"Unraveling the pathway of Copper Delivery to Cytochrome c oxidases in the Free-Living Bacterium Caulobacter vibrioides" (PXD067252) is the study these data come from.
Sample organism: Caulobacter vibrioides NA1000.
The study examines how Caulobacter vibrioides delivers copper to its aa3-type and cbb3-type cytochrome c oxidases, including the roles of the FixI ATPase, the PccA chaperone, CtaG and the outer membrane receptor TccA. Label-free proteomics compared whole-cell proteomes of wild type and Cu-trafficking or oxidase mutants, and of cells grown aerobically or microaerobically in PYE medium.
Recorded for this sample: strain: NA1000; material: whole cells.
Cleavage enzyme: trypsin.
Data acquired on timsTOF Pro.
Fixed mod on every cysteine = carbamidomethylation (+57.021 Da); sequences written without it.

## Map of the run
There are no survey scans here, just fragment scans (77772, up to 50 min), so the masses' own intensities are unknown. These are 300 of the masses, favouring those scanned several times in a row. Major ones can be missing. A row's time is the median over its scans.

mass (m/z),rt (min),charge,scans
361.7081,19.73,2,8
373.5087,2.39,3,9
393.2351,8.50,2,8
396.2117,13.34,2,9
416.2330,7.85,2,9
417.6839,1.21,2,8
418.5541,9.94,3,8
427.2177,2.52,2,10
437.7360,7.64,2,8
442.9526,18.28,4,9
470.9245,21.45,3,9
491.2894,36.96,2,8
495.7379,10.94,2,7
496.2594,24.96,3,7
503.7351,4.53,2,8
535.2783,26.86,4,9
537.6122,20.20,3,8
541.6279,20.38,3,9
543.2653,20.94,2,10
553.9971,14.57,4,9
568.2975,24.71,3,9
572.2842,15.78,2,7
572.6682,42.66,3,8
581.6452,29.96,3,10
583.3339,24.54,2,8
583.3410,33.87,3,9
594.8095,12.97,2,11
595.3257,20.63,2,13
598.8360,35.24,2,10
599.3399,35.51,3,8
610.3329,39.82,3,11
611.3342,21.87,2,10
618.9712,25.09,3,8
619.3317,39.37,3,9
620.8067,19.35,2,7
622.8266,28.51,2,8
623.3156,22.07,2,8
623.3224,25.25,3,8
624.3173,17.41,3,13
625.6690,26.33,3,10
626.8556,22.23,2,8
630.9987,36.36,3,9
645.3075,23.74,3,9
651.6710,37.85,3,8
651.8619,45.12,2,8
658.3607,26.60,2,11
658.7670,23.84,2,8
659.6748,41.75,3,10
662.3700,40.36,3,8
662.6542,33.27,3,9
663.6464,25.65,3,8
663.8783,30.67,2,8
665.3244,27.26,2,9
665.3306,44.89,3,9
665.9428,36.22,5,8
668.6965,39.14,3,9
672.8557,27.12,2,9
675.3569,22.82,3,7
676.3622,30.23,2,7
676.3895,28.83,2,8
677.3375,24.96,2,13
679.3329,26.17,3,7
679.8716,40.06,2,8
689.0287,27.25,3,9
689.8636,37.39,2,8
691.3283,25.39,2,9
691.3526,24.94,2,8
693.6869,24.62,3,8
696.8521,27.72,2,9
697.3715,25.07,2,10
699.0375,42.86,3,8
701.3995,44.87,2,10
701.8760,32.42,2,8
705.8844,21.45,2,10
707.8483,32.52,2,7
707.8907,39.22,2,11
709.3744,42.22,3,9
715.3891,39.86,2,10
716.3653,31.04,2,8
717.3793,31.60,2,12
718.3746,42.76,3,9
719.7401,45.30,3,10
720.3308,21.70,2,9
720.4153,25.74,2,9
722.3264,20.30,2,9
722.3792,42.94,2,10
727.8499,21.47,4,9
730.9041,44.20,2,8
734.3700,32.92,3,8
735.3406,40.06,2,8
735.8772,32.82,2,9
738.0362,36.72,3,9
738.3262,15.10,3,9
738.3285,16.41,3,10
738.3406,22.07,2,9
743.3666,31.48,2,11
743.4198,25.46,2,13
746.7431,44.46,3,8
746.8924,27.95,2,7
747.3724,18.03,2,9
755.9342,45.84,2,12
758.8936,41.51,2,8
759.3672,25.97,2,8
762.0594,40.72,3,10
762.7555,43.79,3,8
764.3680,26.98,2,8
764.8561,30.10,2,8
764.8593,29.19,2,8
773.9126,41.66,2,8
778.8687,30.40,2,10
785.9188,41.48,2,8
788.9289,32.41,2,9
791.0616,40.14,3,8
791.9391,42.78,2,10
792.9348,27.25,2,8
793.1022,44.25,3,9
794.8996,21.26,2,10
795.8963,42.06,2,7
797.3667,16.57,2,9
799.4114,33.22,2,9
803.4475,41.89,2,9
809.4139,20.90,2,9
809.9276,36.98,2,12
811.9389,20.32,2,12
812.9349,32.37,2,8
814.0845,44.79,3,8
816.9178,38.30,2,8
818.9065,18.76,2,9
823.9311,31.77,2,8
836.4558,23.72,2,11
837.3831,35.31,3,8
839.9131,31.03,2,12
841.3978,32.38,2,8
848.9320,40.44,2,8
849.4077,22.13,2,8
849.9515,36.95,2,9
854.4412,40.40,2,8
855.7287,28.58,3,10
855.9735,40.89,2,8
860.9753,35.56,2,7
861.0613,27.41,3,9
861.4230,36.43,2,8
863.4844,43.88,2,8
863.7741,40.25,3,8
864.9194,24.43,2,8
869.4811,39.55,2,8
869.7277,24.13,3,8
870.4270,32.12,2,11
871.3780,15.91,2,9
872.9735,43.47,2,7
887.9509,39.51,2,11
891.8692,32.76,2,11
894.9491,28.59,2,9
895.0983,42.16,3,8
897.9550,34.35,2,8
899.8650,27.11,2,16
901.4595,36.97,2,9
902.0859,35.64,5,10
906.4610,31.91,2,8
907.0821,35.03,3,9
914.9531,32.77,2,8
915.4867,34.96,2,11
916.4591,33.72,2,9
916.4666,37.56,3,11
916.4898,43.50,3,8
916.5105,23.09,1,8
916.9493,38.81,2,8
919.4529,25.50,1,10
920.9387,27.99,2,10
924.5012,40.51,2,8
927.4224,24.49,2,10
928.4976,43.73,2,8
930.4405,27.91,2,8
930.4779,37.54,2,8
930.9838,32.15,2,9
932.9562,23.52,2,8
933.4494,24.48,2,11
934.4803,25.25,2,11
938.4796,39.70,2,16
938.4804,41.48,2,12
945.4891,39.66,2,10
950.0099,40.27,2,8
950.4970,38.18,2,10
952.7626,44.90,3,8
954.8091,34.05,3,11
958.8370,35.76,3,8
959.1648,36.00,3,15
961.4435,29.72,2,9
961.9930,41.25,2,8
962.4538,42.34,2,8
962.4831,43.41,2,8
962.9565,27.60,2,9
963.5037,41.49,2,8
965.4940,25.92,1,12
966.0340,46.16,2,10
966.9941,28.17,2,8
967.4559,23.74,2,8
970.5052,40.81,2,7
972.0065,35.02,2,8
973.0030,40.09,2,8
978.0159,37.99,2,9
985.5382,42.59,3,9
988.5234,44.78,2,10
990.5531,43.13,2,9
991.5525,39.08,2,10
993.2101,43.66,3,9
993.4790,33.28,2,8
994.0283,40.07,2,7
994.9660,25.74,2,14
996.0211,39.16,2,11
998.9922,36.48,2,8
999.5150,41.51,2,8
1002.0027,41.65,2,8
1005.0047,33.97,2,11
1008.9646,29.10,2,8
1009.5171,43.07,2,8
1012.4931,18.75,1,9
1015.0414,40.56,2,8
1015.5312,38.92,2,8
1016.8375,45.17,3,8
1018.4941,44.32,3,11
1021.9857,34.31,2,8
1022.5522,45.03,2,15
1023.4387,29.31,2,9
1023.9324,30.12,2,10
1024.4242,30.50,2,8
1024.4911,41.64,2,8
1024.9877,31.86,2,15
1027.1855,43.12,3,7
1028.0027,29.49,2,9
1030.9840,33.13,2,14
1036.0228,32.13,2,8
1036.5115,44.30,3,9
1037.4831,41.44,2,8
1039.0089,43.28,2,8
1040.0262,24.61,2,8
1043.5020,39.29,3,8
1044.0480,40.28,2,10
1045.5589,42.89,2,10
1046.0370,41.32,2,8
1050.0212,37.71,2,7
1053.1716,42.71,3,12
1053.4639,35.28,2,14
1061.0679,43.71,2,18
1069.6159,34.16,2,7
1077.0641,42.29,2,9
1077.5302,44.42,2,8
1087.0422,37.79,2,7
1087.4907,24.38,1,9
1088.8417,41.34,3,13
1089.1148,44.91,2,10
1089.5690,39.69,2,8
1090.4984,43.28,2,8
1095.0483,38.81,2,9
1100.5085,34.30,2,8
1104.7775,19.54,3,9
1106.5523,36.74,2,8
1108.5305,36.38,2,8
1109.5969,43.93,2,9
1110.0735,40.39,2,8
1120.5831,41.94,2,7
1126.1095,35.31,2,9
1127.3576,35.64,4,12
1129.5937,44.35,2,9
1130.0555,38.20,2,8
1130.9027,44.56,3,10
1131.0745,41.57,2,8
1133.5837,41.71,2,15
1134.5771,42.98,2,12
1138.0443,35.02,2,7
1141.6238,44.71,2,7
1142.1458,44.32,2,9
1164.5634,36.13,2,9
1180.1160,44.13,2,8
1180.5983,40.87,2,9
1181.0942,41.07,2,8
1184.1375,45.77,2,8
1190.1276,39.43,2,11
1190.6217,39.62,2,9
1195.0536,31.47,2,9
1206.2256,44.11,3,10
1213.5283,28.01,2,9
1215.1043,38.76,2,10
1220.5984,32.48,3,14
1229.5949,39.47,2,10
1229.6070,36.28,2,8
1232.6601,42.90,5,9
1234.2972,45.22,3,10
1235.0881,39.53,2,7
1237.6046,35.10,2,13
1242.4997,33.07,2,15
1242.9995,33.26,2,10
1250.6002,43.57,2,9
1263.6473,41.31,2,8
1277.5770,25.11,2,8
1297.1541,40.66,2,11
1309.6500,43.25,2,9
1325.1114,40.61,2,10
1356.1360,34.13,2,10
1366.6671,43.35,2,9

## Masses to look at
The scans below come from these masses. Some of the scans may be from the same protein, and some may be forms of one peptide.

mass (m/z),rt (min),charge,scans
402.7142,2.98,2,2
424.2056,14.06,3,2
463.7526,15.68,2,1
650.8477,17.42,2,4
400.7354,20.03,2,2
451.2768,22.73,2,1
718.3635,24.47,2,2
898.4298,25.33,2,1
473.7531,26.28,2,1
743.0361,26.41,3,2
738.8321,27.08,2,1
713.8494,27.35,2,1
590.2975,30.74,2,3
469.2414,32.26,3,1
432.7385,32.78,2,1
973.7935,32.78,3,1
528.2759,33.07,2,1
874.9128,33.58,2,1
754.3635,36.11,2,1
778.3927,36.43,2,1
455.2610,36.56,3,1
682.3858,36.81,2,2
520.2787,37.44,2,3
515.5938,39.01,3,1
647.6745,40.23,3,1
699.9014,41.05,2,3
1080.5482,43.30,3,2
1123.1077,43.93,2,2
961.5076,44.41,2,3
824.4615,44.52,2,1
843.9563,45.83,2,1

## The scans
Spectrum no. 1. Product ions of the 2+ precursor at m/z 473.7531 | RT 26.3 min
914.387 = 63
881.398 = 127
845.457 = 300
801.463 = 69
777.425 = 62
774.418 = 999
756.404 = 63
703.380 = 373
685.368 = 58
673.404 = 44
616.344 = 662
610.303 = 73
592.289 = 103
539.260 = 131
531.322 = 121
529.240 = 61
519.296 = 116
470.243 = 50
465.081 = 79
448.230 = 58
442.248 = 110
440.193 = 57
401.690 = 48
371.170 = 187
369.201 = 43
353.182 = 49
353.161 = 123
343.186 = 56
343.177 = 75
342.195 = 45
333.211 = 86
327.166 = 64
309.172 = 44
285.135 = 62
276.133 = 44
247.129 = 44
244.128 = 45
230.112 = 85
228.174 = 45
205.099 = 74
Match: TAASPWSVK
Confidence: 99%
Fragment assignments: 230.112: AAS internal | 244.128: b(3)+ | 327.166: AASP internal | 333.211: y(3)+ | 343.186: y(6)-H2O++ | 353.161: SPW-H2O internal | 371.170: SPW internal | 470.243: PWSV internal | 519.296: y(4)+ | 616.344: y(5)+ | 685.368: y(6)-H2O+ | 703.380: y(6)+ | 756.404: y(7)-H2O+ | 774.418: y(7)+ | 845.457: y(8)+

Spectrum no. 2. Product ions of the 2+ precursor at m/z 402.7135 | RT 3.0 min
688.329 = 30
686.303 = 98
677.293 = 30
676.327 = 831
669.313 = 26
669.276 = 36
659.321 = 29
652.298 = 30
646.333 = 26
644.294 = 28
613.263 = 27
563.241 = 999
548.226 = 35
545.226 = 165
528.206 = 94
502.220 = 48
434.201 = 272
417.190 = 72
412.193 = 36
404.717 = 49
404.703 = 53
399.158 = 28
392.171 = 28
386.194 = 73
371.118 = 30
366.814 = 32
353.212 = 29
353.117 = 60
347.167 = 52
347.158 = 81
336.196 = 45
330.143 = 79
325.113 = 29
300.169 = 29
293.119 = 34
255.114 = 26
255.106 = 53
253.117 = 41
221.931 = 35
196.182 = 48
Match: KIESGDR
Confidence: 98%
Fragment assignments: 330.143: y(3)-NH3+ | 347.167: y(3)+ | 353.212: b(3)-H2O+ | 434.201: y(4)+ | 545.226: y(5)-H2O+ | 563.241: y(5)+ | 676.327: y(6)+

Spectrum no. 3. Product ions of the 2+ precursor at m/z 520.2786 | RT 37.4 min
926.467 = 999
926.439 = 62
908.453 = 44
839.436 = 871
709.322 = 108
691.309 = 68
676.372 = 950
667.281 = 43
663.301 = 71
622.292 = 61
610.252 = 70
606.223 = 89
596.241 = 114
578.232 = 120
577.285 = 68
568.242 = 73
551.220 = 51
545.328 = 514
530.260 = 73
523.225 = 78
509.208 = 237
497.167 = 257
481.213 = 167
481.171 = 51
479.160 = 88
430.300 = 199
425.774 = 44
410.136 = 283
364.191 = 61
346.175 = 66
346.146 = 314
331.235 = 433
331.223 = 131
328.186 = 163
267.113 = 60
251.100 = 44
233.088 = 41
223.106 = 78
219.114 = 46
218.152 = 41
Match: LSYMDVLAK
Confidence: 99%
Fragment assignments: 218.152: y(2)+ | 328.186: DVL internal | 331.235: y(3)+ | 346.146: MDV internal | 346.175: b(3)-H2O+ | 364.191: b(3)+ | 410.136: YMD internal | 430.300: y(4)+ | 497.167: SYMD internal | 509.208: YMDV internal | 545.328: y(5)+ | 610.252: b(5)+ | 676.372: y(6)+ | 691.309: b(6)-H2O+ | 709.322: b(6)+ | 839.436: y(7)+ | 908.453: y(8)-H2O+ | 926.467: y(8)+

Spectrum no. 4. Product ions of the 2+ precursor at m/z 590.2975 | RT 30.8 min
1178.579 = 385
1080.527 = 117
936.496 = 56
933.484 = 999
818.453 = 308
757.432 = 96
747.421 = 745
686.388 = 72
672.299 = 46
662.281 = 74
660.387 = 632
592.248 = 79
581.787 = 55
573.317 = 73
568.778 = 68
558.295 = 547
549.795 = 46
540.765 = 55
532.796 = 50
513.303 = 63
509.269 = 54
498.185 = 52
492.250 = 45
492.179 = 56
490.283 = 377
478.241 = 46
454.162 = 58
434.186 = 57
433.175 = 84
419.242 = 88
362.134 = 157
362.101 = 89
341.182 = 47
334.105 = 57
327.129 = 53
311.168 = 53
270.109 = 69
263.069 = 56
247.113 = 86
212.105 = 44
Match: VM(+15.99)DASAVALMR
Confidence: 99%
Fragment assignments: 247.113: b(2)+ | 263.069: M(+15.99)D internal | 334.105: M(+15.99)DA internal | 362.134: b(3)+ | 419.242: y(3)+ | 433.175: b(4)+ | 490.283: y(4)+ | 540.765: y(10)++ | 558.295: precursor-CH4SO++ | 581.787: precursor-NH3++ | 660.387: y(6)+ | 672.299: b(7)-H2O+ | 747.421: y(7)+ | 818.453: y(8)+ | 933.484: y(9)+ | 1080.527: y(10)+

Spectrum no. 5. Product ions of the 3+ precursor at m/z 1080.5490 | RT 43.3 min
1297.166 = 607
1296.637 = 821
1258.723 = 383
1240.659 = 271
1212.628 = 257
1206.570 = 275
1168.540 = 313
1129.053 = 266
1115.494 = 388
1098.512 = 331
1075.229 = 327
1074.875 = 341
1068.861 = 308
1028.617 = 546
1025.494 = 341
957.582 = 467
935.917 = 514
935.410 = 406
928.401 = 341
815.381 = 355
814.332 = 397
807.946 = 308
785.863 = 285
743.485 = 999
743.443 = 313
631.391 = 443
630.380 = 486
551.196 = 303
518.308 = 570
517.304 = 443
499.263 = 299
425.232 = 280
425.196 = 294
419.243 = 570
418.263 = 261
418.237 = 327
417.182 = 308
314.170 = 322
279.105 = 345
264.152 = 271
Match: IEALDYAIAHDDGQGGQDLTQADVILVGVSR
Confidence: 60%
Fragment assignments: 314.170: b(3)+ | 418.237: y(4)+ | 517.304: y(5)+ | 743.485: y(7)+ | 935.410: b(18)++ | 935.917: b(18)++ isotope | 957.582: y(9)+ | 1028.617: y(10)+ | 1074.875: precursor-NH3+++ | 1296.637: b(25)-H2O++

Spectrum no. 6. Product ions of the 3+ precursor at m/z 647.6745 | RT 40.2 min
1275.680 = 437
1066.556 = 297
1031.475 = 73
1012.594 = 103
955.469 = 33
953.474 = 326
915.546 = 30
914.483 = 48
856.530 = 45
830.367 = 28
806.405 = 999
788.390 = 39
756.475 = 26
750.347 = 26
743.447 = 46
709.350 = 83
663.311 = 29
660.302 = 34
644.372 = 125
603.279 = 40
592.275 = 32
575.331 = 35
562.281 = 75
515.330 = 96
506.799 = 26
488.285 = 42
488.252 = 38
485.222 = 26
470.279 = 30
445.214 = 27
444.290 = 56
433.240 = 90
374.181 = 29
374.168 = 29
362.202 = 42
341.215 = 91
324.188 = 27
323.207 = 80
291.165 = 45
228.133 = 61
Match: LNQQSSGDPSALVEAVVAR
Confidence: 90%
Fragment assignments: 228.133: b(2)+ | 444.290: y(4)+ | 515.330: y(5)+ | 644.372: y(6)+ | 743.447: y(7)+ | 830.367: b(8)+ | 856.530: y(8)+
Likely co-fragmented peptide: QVLFPFEAASGK/2 at m/z 647.35, with 291.165: y(3)+ | 362.202: y(4)+ | 433.240: y(5)+ | 488.285: b(4)+ | 562.281: y(6)+ | 709.350: y(7)+ | 806.405: y(8)+ | 953.474: y(9)+ | 1066.556: y(10)+

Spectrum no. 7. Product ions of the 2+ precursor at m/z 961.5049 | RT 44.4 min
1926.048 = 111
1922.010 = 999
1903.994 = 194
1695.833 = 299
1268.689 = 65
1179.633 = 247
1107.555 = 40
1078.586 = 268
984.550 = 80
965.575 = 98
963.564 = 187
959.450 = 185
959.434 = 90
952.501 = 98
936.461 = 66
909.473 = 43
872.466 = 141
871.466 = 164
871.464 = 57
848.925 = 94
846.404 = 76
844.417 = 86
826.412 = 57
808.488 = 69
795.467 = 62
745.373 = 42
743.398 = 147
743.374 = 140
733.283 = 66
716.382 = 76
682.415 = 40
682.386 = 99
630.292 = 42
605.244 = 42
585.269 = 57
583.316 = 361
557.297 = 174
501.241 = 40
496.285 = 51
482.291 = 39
Match: LIESGGWTDPALVSQVLH
Confidence: 99%
Fragment assignments: 482.291: y(9)++ | 496.285: y(4)+ | 557.297: b(6)+ | 583.316: y(5)+ | 682.386: y(6)+ | 743.374: b(7)+ | 795.467: y(7)+ | 826.412: b(8)-H2O+ | 844.417: b(8)+ | 952.501: precursor-H2O++ | 959.450: b(9)+ | 963.564: y(9)+ | 1078.586: y(10)+ | 1179.633: y(11)+ | 1695.833: y(16)+
Likely co-fragmented peptide: AFLDFGGQVIGAPDVTGVR/2 at m/z 960.01, with 743.398: y(7)+ | 871.464: y(9)+ | 984.550: y(10)+ | 1268.689: y(13)+

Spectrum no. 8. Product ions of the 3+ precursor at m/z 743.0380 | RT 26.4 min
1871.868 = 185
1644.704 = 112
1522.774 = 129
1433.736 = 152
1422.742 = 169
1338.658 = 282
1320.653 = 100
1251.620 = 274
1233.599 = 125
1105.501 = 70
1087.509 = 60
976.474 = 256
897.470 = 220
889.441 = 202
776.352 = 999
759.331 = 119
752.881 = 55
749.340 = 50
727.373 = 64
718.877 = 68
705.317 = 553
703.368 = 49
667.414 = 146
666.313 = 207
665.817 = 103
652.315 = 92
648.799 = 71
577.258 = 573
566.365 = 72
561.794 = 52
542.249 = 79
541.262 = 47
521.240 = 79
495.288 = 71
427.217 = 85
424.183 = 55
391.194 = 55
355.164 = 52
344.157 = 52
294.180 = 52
Match: VKQPLTDDPQESLAQGESER
Confidence: 99%
Fragment assignments: 344.157: y(6)-H2O++ | 355.164: PQE internal | 391.194: y(3)+ | 427.217: PLTD internal | 542.249: PLTDD internal | 561.794: b(10)++ | 566.365: b(5)+ | 577.258: y(5)+ | 665.817: y(12)++ | 667.414: b(6)+ | 705.317: y(6)+ | 752.881: b(14)-H2O++ | 759.331: y(7)-NH3+ | 776.352: y(7)+ | 889.441: y(8)+ | 897.470: b(8)+ | 976.474: y(9)+ | 1087.509: y(10)-H2O+ | 1105.501: y(10)+ | 1233.599: b(11)-H2O+ | 1251.620: b(11)+ | 1320.653: b(12)-H2O+ | 1338.658: b(12)+ | 1433.736: b(13)-H2O+ | 1522.774: b(14)+ | 1644.704: y(15)-NH3+ | 1871.868: y(17)+

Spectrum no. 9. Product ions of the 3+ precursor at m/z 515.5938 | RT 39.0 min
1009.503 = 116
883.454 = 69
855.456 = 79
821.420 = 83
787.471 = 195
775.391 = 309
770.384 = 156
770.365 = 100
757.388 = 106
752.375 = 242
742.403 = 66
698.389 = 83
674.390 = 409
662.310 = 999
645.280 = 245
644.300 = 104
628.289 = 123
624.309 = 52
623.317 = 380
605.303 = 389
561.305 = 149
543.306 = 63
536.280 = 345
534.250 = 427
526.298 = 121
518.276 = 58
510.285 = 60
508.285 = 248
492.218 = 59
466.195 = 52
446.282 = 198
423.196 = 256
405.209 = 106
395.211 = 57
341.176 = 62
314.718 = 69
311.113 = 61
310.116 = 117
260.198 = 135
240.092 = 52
Match: HGDIISFLQETER
Confidence: 99%
Fragment assignments: 310.116: b(3)+ | 405.209: y(3)+ | 423.196: b(4)+ | 508.285: a(5)+ | 518.276: b(5)-H2O+ | 534.250: y(4)+ | 536.280: b(5)+ | 605.303: b(6)-H2O+ | 623.317: b(6)+ | 644.300: y(5)-H2O+ | 645.280: y(5)-NH3+ | 662.310: y(5)+ | 752.375: b(7)-H2O+ | 757.388: y(6)-H2O+ | 770.384: b(7)+ | 775.391: y(6)+ | 883.454: b(8)+ | 1009.503: y(8)+

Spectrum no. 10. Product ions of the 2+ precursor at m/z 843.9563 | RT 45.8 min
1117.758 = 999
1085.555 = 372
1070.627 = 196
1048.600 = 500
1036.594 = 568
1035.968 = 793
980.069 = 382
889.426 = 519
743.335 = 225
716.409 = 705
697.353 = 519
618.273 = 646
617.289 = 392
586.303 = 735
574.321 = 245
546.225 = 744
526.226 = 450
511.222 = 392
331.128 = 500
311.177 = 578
Match: SVEETAAAVINLLSGGR
Confidence: 60%
Fragment assignments: 617.289: b(6)+ | 716.409: y(7)+ | 1070.627: y(11)+ | 1085.555: b(11)+

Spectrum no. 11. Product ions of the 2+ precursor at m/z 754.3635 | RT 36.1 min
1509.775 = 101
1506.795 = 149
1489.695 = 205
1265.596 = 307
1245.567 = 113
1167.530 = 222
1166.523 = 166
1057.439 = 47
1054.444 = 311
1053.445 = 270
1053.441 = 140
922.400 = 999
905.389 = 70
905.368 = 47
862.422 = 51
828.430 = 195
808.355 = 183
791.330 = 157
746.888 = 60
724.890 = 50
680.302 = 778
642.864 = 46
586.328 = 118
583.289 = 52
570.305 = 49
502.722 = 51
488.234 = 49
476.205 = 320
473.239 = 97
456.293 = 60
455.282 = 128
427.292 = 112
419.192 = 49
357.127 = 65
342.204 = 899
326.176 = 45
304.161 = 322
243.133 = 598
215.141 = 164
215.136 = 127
Match: IEVLMNQGFGDER
Confidence: 99%
Fragment assignments: 215.141: a(2)+ | 243.133: b(2)+ | 304.161: y(2)+ | 342.204: b(3)+ | 419.192: y(3)+ | 427.292: a(4)+ | 455.282: b(4)+ | 473.239: EVLM internal | 476.205: y(4)+ | 586.328: b(5)+ | 680.302: y(6)+ | 791.330: y(7)-NH3+ | 808.355: y(7)+ | 828.430: b(7)+ | 905.368: y(8)-NH3+ | 922.400: y(8)+ | 1053.441: y(9)+ | 1166.523: y(10)+ | 1167.530: y(10)+ isotope | 1265.596: y(11)+

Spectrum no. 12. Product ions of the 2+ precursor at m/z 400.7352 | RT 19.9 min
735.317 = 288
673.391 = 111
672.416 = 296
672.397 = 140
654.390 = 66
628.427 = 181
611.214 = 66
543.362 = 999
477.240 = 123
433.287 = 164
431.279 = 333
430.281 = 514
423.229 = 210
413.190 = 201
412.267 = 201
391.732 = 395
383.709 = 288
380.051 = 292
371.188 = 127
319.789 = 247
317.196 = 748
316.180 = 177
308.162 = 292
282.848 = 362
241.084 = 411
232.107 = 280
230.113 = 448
Match: QEIIAAR
Confidence: 95%
Fragment assignments: 230.113: a(2)+ | 241.084: b(2)-NH3+ | 317.196: y(3)+ | 371.188: b(3)+ | 391.732: precursor-H2O++ | 412.267: y(4)-H2O+ | 430.281: y(4)+ | 543.362: y(5)+ | 654.390: y(6)-H2O+ | 672.397: y(6)+

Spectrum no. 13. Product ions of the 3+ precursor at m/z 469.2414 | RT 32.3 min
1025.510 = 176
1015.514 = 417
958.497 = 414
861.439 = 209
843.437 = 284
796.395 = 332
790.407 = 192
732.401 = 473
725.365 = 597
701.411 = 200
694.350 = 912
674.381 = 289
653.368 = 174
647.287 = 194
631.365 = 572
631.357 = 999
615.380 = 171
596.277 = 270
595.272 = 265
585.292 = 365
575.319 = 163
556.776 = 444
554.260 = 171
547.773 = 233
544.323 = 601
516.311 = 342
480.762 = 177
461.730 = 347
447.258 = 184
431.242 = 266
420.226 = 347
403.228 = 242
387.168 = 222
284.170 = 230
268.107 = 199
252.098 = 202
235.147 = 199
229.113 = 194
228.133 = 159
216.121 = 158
Match: YLNGPETSLFHK
Confidence: 99%
Fragment assignments: 216.121: y(3)++ | 284.170: y(2)+ | 431.242: y(3)+ | 544.323: y(4)+ | 556.776: y(10)-NH3++ | 631.357: y(5)+ | 732.401: y(6)+ | 843.437: y(7)-H2O+ | 861.439: y(7)+ | 958.497: y(8)+ | 1015.514: y(9)+

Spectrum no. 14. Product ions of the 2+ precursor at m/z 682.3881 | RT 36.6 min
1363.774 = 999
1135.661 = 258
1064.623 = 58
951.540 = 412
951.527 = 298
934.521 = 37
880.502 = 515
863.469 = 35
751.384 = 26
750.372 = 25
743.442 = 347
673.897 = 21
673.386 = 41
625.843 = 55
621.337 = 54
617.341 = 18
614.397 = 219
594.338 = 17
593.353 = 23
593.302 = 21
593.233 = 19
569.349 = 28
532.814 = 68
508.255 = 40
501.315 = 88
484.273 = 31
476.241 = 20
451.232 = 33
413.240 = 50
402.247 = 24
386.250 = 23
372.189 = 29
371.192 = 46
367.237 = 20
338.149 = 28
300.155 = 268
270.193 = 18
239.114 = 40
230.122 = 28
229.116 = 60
Match: LDAIAHELVNLR
Confidence: 99%
Fragment assignments: 229.116: b(2)+ | 270.193: y(2)-H2O+ | 300.155: b(3)+ | 338.149: AHE internal | 371.192: DAIA internal | 402.247: y(3)+ | 413.240: b(4)+ | 451.232: IAHE internal | 484.273: b(5)+ | 501.315: y(4)+ | 532.814: y(9)++ | 614.397: y(5)+ | 617.341: y(11)-NH3++ | 621.337: b(6)+ | 625.843: y(11)++ | 673.386: precursor-H2O++ | 743.442: y(6)+ | 750.372: b(7)+ | 863.469: b(8)+ | 880.502: y(7)+ | 934.521: y(8)-NH3+ | 951.540: y(8)+ | 1064.623: y(9)+ | 1135.661: y(10)+ | 1363.774: precursor+

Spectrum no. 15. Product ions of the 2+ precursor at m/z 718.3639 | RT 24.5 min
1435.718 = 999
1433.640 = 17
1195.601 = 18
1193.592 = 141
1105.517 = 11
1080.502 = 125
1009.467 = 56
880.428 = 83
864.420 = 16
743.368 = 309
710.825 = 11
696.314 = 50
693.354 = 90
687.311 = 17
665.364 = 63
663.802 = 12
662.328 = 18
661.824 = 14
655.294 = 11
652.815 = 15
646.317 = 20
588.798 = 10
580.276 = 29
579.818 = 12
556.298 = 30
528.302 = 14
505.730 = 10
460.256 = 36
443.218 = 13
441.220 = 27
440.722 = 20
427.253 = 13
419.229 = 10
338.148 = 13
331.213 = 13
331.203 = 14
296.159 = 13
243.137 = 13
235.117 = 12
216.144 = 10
Match: IEIAEHPADEVGR
Confidence: 99%
Fragment assignments: 235.117: HP internal | 243.137: b(2)+ | 331.213: y(3)+ | 338.148: AEH internal | 427.253: b(4)+ | 440.722: y(8)++ | 443.218: y(4)-NH3+ | 460.256: y(4)+ | 528.302: a(5)+ | 556.298: b(5)+ | 646.317: y(6)+ | 652.815: y(12)-H2O++ | 661.824: y(12)++ | 662.328: y(12)++ isotope | 665.364: a(6)+ | 693.354: b(6)+ | 743.368: y(7)+ | 880.428: y(8)+ | 1009.467: y(9)+ | 1080.502: y(10)+ | 1105.517: b(10)+ | 1193.592: y(11)+ | 1435.718: precursor+

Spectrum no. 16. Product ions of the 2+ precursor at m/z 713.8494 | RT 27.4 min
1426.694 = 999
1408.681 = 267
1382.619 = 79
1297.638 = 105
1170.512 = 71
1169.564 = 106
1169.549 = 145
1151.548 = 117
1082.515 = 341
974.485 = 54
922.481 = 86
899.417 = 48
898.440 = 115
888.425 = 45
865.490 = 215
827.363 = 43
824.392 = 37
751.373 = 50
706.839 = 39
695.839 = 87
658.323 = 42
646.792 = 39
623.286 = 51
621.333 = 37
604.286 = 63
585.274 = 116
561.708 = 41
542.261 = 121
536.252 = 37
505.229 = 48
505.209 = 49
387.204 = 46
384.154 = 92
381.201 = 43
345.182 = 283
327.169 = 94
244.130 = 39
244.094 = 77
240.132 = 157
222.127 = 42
Match: EKSPSFFVNDEK
Confidence: 99%
Fragment assignments: 240.132: b(2)-H2O+ | 327.169: b(3)-H2O+ | 345.182: b(3)+ | 505.229: y(4)+ | 585.274: y(10)++ | 604.286: y(5)+ | 658.323: b(6)-H2O+ | 751.373: y(6)+ | 898.440: y(7)+ | 922.481: b(8)+ | 1082.515: y(9)+ | 1151.548: b(10)+ | 1169.549: y(10)+ | 1297.638: y(11)+ | 1426.694: precursor+

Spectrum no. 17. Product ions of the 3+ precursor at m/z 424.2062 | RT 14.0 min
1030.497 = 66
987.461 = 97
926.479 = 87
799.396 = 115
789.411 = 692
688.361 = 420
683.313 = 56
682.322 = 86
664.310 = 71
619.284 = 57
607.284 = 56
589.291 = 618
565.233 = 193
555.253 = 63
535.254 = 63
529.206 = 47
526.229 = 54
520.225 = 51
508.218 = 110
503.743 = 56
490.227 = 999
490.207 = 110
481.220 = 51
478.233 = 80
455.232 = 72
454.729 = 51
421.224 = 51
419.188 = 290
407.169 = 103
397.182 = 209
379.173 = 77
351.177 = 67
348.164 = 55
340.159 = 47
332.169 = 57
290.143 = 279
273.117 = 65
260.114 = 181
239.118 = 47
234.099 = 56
Match: GEGTHTVVAEDR
Confidence: 99%
Fragment assignments: 273.117: y(2)-NH3+ | 290.143: y(2)+ | 340.159: THT internal | 397.182: GTHT internal | 419.188: y(3)+ | 454.729: y(8)-H2O++ | 455.232: y(8)-NH3++ | 490.227: y(4)+ | 565.233: b(6)-H2O+ | 589.291: y(5)+ | 607.284: y(11)++ | 664.310: b(7)-H2O+ | 682.322: b(7)+ | 688.361: y(6)+ | 789.411: y(7)+ | 926.479: y(8)+

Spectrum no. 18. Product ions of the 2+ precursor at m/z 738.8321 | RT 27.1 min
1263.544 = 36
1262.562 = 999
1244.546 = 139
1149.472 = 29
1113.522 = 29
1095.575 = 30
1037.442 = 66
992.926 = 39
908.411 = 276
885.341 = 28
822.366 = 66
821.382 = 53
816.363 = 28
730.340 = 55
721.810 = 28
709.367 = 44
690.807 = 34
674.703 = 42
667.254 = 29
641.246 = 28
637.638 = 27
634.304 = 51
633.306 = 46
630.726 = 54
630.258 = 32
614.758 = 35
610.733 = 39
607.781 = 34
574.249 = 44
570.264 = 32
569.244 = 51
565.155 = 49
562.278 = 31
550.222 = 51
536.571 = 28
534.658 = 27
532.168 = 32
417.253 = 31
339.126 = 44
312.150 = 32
Match: VDPQESGMASNWR
Confidence: 99%
Fragment assignments: 312.150: b(3)+ | 562.278: y(4)+ | 574.249: y(10)-H2O++ | 630.258: PQESGM internal | 633.306: y(5)+ | 821.382: y(7)+ | 908.411: y(8)+ | 1037.442: y(9)+ | 1244.546: y(11)-H2O+ | 1262.562: y(11)+

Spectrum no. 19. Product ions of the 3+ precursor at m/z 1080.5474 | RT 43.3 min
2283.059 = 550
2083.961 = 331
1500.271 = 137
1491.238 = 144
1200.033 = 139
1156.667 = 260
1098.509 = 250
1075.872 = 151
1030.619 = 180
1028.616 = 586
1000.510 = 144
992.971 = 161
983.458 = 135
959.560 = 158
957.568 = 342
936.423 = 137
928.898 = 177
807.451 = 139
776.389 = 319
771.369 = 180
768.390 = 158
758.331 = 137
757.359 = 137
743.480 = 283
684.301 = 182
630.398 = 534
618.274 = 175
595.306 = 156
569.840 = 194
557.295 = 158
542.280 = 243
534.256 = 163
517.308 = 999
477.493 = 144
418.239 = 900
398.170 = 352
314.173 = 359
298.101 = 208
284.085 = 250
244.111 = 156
Match: IEALDYAIAHDDGQGGQDLTQADVILVGVSR
Confidence: 90%
Fragment assignments: 314.173: b(3)+ | 418.239: y(4)+ | 517.308: y(5)+ | 542.280: b(5)+ | 569.840: y(11)-H2O++ | 630.398: y(6)+ | 743.480: y(7)+ | 776.389: b(7)+ | 807.451: y(15)++ | 957.568: y(9)+ | 983.458: b(19)-NH3++ | 1028.616: y(10)+ | 1156.667: y(11)+ | 2083.961: b(20)+ | 2283.059: b(22)+

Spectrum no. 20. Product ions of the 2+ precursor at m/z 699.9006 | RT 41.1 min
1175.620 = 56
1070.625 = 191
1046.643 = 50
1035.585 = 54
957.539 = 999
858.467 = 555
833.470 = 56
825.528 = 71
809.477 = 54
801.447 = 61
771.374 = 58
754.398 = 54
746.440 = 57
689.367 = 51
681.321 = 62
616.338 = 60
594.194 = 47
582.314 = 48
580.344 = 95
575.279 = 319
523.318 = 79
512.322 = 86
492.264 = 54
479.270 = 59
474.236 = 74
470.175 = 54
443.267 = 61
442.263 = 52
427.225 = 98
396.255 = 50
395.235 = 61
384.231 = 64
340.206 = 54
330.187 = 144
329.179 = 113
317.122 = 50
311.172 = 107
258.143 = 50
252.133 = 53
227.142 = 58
Match: NTLIVGLITSPDR
Confidence: 99%
Fragment assignments: 311.172: b(3)-H2O+ | 329.179: b(3)+ | 442.263: b(4)+ | 474.236: y(4)+ | 479.270: y(9)++ | 523.318: b(5)-H2O+ | 575.279: y(5)+ | 580.344: b(6)-H2O+ | 801.447: y(7)+ | 858.467: y(8)+ | 957.539: y(9)+ | 1070.625: y(10)+

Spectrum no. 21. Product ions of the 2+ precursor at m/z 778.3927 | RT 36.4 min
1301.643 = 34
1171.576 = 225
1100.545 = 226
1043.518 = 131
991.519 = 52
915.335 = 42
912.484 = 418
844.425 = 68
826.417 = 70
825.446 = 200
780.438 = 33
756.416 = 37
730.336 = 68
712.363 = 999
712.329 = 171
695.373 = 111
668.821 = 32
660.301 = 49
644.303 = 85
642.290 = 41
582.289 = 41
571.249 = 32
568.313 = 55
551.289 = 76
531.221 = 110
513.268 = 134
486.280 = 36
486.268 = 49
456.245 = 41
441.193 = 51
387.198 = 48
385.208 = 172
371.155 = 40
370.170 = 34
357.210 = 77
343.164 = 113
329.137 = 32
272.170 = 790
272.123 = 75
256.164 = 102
Match: LAAEAGMSLPEVDPR
Confidence: 99%
Fragment assignments: 256.164: b(3)+ | 272.123: AAE internal | 272.170: y(2)+ | 343.164: AAEA internal | 370.170: y(3)-NH3+ | 385.208: b(4)+ | 387.198: y(3)+ | 456.245: b(5)+ | 486.268: y(4)+ | 513.268: b(6)+ | 644.303: b(7)+ | 712.363: y(6)+ | 825.446: y(7)+ | 826.417: b(9)-H2O+ | 844.425: b(9)+ | 912.484: y(8)+ | 1043.518: y(9)+ | 1100.545: y(10)+ | 1171.576: y(11)+

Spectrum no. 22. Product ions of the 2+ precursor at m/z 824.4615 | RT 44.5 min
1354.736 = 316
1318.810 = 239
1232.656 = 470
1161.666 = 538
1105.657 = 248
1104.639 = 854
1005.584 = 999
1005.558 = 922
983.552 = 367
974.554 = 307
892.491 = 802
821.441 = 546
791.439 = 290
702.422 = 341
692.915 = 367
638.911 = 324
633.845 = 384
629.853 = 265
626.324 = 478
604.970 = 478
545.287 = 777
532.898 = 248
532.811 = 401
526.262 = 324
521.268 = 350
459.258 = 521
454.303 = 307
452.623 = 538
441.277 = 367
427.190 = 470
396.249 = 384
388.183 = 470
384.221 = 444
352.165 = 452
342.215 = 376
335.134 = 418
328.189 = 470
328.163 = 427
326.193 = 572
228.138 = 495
Match: SSVGGVGVLALYLQER
Confidence: 90%
Fragment assignments: 388.183: b(5)+ | 526.262: b(7)-H2O+ | 821.441: y(6)+ | 892.491: y(7)+ | 1005.584: y(8)+ | 1104.639: y(9)+ | 1161.666: y(10)+

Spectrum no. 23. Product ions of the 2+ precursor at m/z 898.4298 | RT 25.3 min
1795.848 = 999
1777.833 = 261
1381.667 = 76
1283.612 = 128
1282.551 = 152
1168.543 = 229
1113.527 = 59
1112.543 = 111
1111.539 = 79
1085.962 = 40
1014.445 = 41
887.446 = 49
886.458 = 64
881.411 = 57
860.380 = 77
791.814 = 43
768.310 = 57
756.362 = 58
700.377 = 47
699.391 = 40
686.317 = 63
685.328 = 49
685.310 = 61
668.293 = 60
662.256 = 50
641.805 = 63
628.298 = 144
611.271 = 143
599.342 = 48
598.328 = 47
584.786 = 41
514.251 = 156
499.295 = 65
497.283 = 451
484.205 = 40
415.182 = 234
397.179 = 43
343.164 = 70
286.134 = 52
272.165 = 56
Match: ADVEVNGPEADTTPGAPR
Confidence: 90%
Fragment assignments: 286.134: b(3)+ | 343.164: EVN internal | 397.179: b(4)-H2O+ | 415.182: b(4)+ | 497.283: y(5)+ | 514.251: b(5)+ | 584.786: y(12)++ | 598.328: y(6)+ | 611.271: b(6)-NH3+ | 628.298: b(6)+ | 641.805: y(13)++ | 668.293: b(7)-NH3+ | 685.310: b(7)+ | 699.391: y(7)+ | 1111.539: y(11)+ | 1168.543: y(12)+ | 1282.551: b(13)-NH3+ | 1381.667: y(14)+ | 1795.848: precursor+

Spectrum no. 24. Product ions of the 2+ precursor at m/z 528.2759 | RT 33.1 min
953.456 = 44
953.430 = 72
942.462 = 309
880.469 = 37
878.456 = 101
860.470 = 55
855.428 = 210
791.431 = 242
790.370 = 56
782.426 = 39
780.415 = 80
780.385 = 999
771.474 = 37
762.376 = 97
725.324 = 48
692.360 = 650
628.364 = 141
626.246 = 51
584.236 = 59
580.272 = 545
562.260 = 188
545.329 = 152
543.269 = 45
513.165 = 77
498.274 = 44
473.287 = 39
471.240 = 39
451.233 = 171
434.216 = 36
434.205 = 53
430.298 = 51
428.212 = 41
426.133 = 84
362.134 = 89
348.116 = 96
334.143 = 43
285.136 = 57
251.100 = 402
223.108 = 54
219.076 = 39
Relative to scan 3, this peptide measures about 15.99 Da heavier. Shared peaks include scan 3's y(4)+ and y(5)+. Moved by the same mass: that scan's b(5)+ to 626.246, b(6)+ to 725.324, y(6)+ to 692.360, y(7)+ to 855.428, y(8)+ to 942.462.
Match: LSYM(+15.99)DVLAK
Confidence: 99%
Fragment assignments: 362.134: M(+15.99)DV internal | 426.133: YM(+15.99)D internal | 428.212: y(7)++ | 430.298: y(4)+ | 513.165: SYM(+15.99)D internal | 545.329: y(5)+ | 626.246: b(5)+ | 628.364: y(6)-CH4SO+ | 692.360: y(6)+ | 725.324: b(6)+ | 791.431: y(7)-CH4SO+ | 855.428: y(7)+ | 878.456: y(8)-CH4SO+ | 942.462: y(8)+

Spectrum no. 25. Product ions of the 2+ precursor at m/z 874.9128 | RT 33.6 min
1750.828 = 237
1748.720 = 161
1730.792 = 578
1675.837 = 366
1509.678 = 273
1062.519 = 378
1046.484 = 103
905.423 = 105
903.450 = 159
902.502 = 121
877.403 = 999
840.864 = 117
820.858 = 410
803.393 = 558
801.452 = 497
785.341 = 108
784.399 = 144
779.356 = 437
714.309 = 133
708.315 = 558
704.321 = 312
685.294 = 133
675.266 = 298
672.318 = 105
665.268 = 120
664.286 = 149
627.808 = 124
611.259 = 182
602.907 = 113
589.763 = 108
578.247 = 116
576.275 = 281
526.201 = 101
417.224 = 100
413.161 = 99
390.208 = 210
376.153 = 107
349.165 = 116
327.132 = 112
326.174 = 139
Match: unidentified

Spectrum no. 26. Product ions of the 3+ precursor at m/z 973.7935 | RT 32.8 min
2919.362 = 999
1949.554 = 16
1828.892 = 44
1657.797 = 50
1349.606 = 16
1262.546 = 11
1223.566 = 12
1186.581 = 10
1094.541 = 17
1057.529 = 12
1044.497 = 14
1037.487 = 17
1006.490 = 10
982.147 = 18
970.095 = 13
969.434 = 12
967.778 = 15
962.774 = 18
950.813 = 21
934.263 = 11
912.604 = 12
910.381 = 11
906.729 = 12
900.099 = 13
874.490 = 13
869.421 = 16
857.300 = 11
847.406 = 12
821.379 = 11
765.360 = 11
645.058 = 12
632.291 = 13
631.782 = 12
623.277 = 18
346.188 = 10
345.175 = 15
Match: EFQAQELKPEDKVDPQESGMASNWR
Confidence: 60%
Fragment assignments: 623.277: y(11)-NH3++ | 631.782: y(11)++ | 821.379: y(7)+ | 869.421: b(15)-NH3++ | 967.778: precursor-H2O+++ | 1006.490: b(17)++ | 1037.487: y(18)++ | 1262.546: y(11)+ | 1657.797: b(14)+ | 2919.362: precursor+

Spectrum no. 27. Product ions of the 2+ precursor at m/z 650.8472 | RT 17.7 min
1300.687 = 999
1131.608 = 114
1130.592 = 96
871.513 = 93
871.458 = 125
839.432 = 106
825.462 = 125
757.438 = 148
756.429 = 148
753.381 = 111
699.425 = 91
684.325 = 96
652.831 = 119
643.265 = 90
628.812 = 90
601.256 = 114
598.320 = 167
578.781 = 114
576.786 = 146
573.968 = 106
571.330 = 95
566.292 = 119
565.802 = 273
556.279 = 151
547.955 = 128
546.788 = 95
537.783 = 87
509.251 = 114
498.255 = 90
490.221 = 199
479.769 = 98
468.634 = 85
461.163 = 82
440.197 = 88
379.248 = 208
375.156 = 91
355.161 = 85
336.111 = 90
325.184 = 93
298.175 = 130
Match: unidentified

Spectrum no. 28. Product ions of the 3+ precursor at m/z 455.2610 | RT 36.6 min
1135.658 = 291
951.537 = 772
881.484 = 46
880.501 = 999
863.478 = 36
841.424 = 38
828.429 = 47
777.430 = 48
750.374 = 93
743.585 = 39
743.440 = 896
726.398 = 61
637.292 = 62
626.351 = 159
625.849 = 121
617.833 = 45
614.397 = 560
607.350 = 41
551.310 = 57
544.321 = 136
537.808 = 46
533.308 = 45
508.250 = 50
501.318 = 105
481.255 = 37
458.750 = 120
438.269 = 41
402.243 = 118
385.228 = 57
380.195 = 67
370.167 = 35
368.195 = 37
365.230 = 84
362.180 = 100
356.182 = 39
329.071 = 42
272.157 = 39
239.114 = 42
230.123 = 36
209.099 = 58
Same neutral mass as scan 14, at another charge and at about the same time. Shared peaks include scan 14's y(3)+, y(4)+, y(5)+, y(6)+, y(7)+, y(8)+, y(10)+ and y(11)++.
Match: LDAIAHELVNLR
Confidence: 99%
Fragment assignments: 272.157: a(3)+ | 362.180: HEL-H2O internal | 380.195: HEL internal | 402.243: y(3)+ | 501.318: y(4)+ | 614.397: y(5)+ | 625.849: y(11)++ | 626.351: y(11)++ isotope | 743.440: y(6)+ | 750.374: b(7)+ | 863.478: b(8)+ | 880.501: y(7)+ | 951.537: y(8)+ | 1135.658: y(10)+

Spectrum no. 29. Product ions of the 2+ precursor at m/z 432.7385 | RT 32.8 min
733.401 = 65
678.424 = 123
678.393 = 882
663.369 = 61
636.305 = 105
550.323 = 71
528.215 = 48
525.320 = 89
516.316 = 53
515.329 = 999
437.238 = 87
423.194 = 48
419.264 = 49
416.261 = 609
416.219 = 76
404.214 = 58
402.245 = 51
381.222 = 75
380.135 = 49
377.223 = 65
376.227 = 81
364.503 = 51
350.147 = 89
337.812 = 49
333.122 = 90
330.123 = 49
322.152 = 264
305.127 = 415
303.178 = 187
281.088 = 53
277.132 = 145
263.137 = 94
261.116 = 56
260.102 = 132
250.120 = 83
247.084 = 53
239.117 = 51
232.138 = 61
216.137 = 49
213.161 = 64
Match: WYVIAGR
Confidence: 99%
Fragment assignments: 213.161: VI internal | 232.138: y(2)+ | 263.137: YV internal | 303.178: y(3)+ | 322.152: a(2)+ | 350.147: b(2)+ | 416.261: y(4)+ | 515.329: y(5)+ | 678.393: y(6)+

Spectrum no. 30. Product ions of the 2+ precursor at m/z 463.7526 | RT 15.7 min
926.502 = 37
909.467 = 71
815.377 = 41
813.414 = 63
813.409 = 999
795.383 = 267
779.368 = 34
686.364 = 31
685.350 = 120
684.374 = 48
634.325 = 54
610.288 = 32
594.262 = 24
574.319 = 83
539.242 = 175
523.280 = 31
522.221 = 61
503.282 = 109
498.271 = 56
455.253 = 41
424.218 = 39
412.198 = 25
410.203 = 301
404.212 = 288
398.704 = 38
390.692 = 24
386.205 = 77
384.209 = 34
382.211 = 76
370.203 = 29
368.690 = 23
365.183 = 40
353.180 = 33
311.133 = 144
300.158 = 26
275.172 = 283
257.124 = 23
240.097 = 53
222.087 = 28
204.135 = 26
Match: (-17.03)-QAQVLEAGK
Confidence: 98%
Fragment assignments: 204.135: y(2)+ | 275.172: y(3)+ | 311.133: b(3)+ | 386.205: y(4)-H2O+ | 404.212: y(4)+ | 410.203: b(4)+ | 523.280: b(5)+ | 634.325: b(6)-H2O+

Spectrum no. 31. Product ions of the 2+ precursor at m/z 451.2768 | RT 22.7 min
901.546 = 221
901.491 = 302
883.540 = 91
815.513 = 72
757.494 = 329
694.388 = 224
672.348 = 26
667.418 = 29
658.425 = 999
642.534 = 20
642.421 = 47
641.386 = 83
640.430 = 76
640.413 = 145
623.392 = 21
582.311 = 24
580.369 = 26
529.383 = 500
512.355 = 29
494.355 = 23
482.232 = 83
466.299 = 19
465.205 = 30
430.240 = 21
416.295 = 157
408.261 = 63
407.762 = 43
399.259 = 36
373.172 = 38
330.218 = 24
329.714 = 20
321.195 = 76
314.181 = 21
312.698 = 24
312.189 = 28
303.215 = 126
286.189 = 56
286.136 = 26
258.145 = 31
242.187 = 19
Match: SGVELLKR
Confidence: 99%
Fragment assignments: 242.187: LK internal | 286.189: y(2)-NH3+ | 303.215: y(2)+ | 329.714: y(5)++ | 373.172: b(4)+ | 407.762: y(7)++ | 416.295: y(3)+ | 512.355: y(4)-NH3+ | 529.383: y(4)+ | 640.413: y(5)-H2O+ | 658.425: y(5)+ | 757.494: y(6)+ | 901.546: precursor+

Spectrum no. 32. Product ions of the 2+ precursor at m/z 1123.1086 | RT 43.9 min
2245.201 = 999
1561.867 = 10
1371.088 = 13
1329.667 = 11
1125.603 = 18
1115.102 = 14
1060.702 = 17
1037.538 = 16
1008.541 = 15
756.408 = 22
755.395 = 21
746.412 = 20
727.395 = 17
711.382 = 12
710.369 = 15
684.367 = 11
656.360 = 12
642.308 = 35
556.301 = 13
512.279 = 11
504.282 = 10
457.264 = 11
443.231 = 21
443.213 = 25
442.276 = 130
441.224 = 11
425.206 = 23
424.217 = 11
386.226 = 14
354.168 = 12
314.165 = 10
Match: ALEEIAGAPGVVMHTIVDPGLR
Confidence: 90%
Fragment assignments: 425.206: b(4)-H2O+ | 442.276: y(4)+ | 443.213: b(4)+ | 556.301: b(5)+ | 656.360: y(6)+ | 684.367: b(7)+ | 755.395: b(8)+ | 1008.541: b(11)+ | 1561.867: y(15)+ | 2245.201: precursor+

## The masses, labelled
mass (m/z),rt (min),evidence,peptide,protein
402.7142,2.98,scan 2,KIESGDR,podJ
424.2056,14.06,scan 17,GEGTHTVVAEDR,pyrH
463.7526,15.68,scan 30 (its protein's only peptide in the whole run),(-17.03)-QAQVLEAGK,P-type conjugative transfer protein TrbJ (A0A258DEW5) (rests on one peptide)
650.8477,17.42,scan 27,unassigned,-
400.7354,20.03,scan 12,QEIIAAR,CC_0001
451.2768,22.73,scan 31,SGVELLKR,podJ
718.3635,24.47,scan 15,IEIAEHPADEVGR,podJ
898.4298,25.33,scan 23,ADVEVNGPEADTTPGAPR,podJ
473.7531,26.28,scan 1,TAASPWSVK,podJ
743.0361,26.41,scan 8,VKQPLTDDPQESLAQGESER,CC_0001
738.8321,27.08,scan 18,VDPQESGMASNWR,Uncharacterized protein (A0A0H3CAU9)
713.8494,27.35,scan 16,EKSPSFFVNDEK,dnaG
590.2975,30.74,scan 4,VM(+15.99)DASAVALMR,pyrH
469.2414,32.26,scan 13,YLNGPETSLFHK,dnaG
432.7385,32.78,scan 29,WYVIAGR,podJ
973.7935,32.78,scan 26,EFQAQELKPEDKVDPQESGMASNWR (uncertain),"Uncharacterized protein (A0A0H3CAU9), if the peptide is right"
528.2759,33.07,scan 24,LSYM(+15.99)DVLAK,pyrH
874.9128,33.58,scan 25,unassigned,-
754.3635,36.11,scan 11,IEVLMNQGFGDER,dnaG
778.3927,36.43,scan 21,LAAEAGMSLPEVDPR,dnaG
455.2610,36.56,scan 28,LDAIAHELVNLR,dnaG
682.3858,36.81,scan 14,LDAIAHELVNLR,dnaG
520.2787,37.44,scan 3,LSYMDVLAK,pyrH
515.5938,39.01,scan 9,HGDIISFLQETER,dnaG
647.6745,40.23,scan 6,LNQQSSGDPSALVEAVVAR,podJ
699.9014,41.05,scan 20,NTLIVGLITSPDR,CC_0001
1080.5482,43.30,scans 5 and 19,IEALDYAIAHDDGQGGQDLTQADVILVGVSR,CC_0001
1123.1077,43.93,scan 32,ALEEIAGAPGVVMHTIVDPGLR,CC_0001
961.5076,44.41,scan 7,LIESGGWTDPALVSQVLH,dnaG
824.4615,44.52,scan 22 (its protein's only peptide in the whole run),SSVGGVGVLALYLQER,Conserved hypothetical membrane protein (A0A0H3C757) (rests on one peptide)
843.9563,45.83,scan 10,SVEETAAAVINLLSGGR (uncertain),"CC_0001, if the peptide is right"

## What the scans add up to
- Scans 1, 2, 6, 15, 23, 29 and 31: 7 peptides of Localization factor PodJL (podJ, B8GXA0). These scans cover residues 2-10, 73-85, 202-220, 683-700, 736-750 and 856-862 of its 974 residues.
- Scans 3, 4, 17 and 24: 3 peptides of Uridylate kinase (pyrH, Q9A705). These scans cover residues 188-196, 200-210 and 233-244 of its 246 residues.
- Scans 7, 9, 11, 13, 14, 16, 21 and 28: 7 peptides of DNA primase (dnaG, A0A0H3CCD7). These scans cover residues 43-54, 65-77, 87-101, 228-239, 500-524 and 626-643 of its 643 residues.
- Scans 8, 12, 19, 20 and 32: 5 peptides of Putative pyruvate, phosphate dikinase regulatory protein (CC_0001, Q9AC59). These scans cover residues 16-35, 90-111, 162-192, 229-241 and 269-275 of its 315 residues. Scans 5 and 10 may belong here too.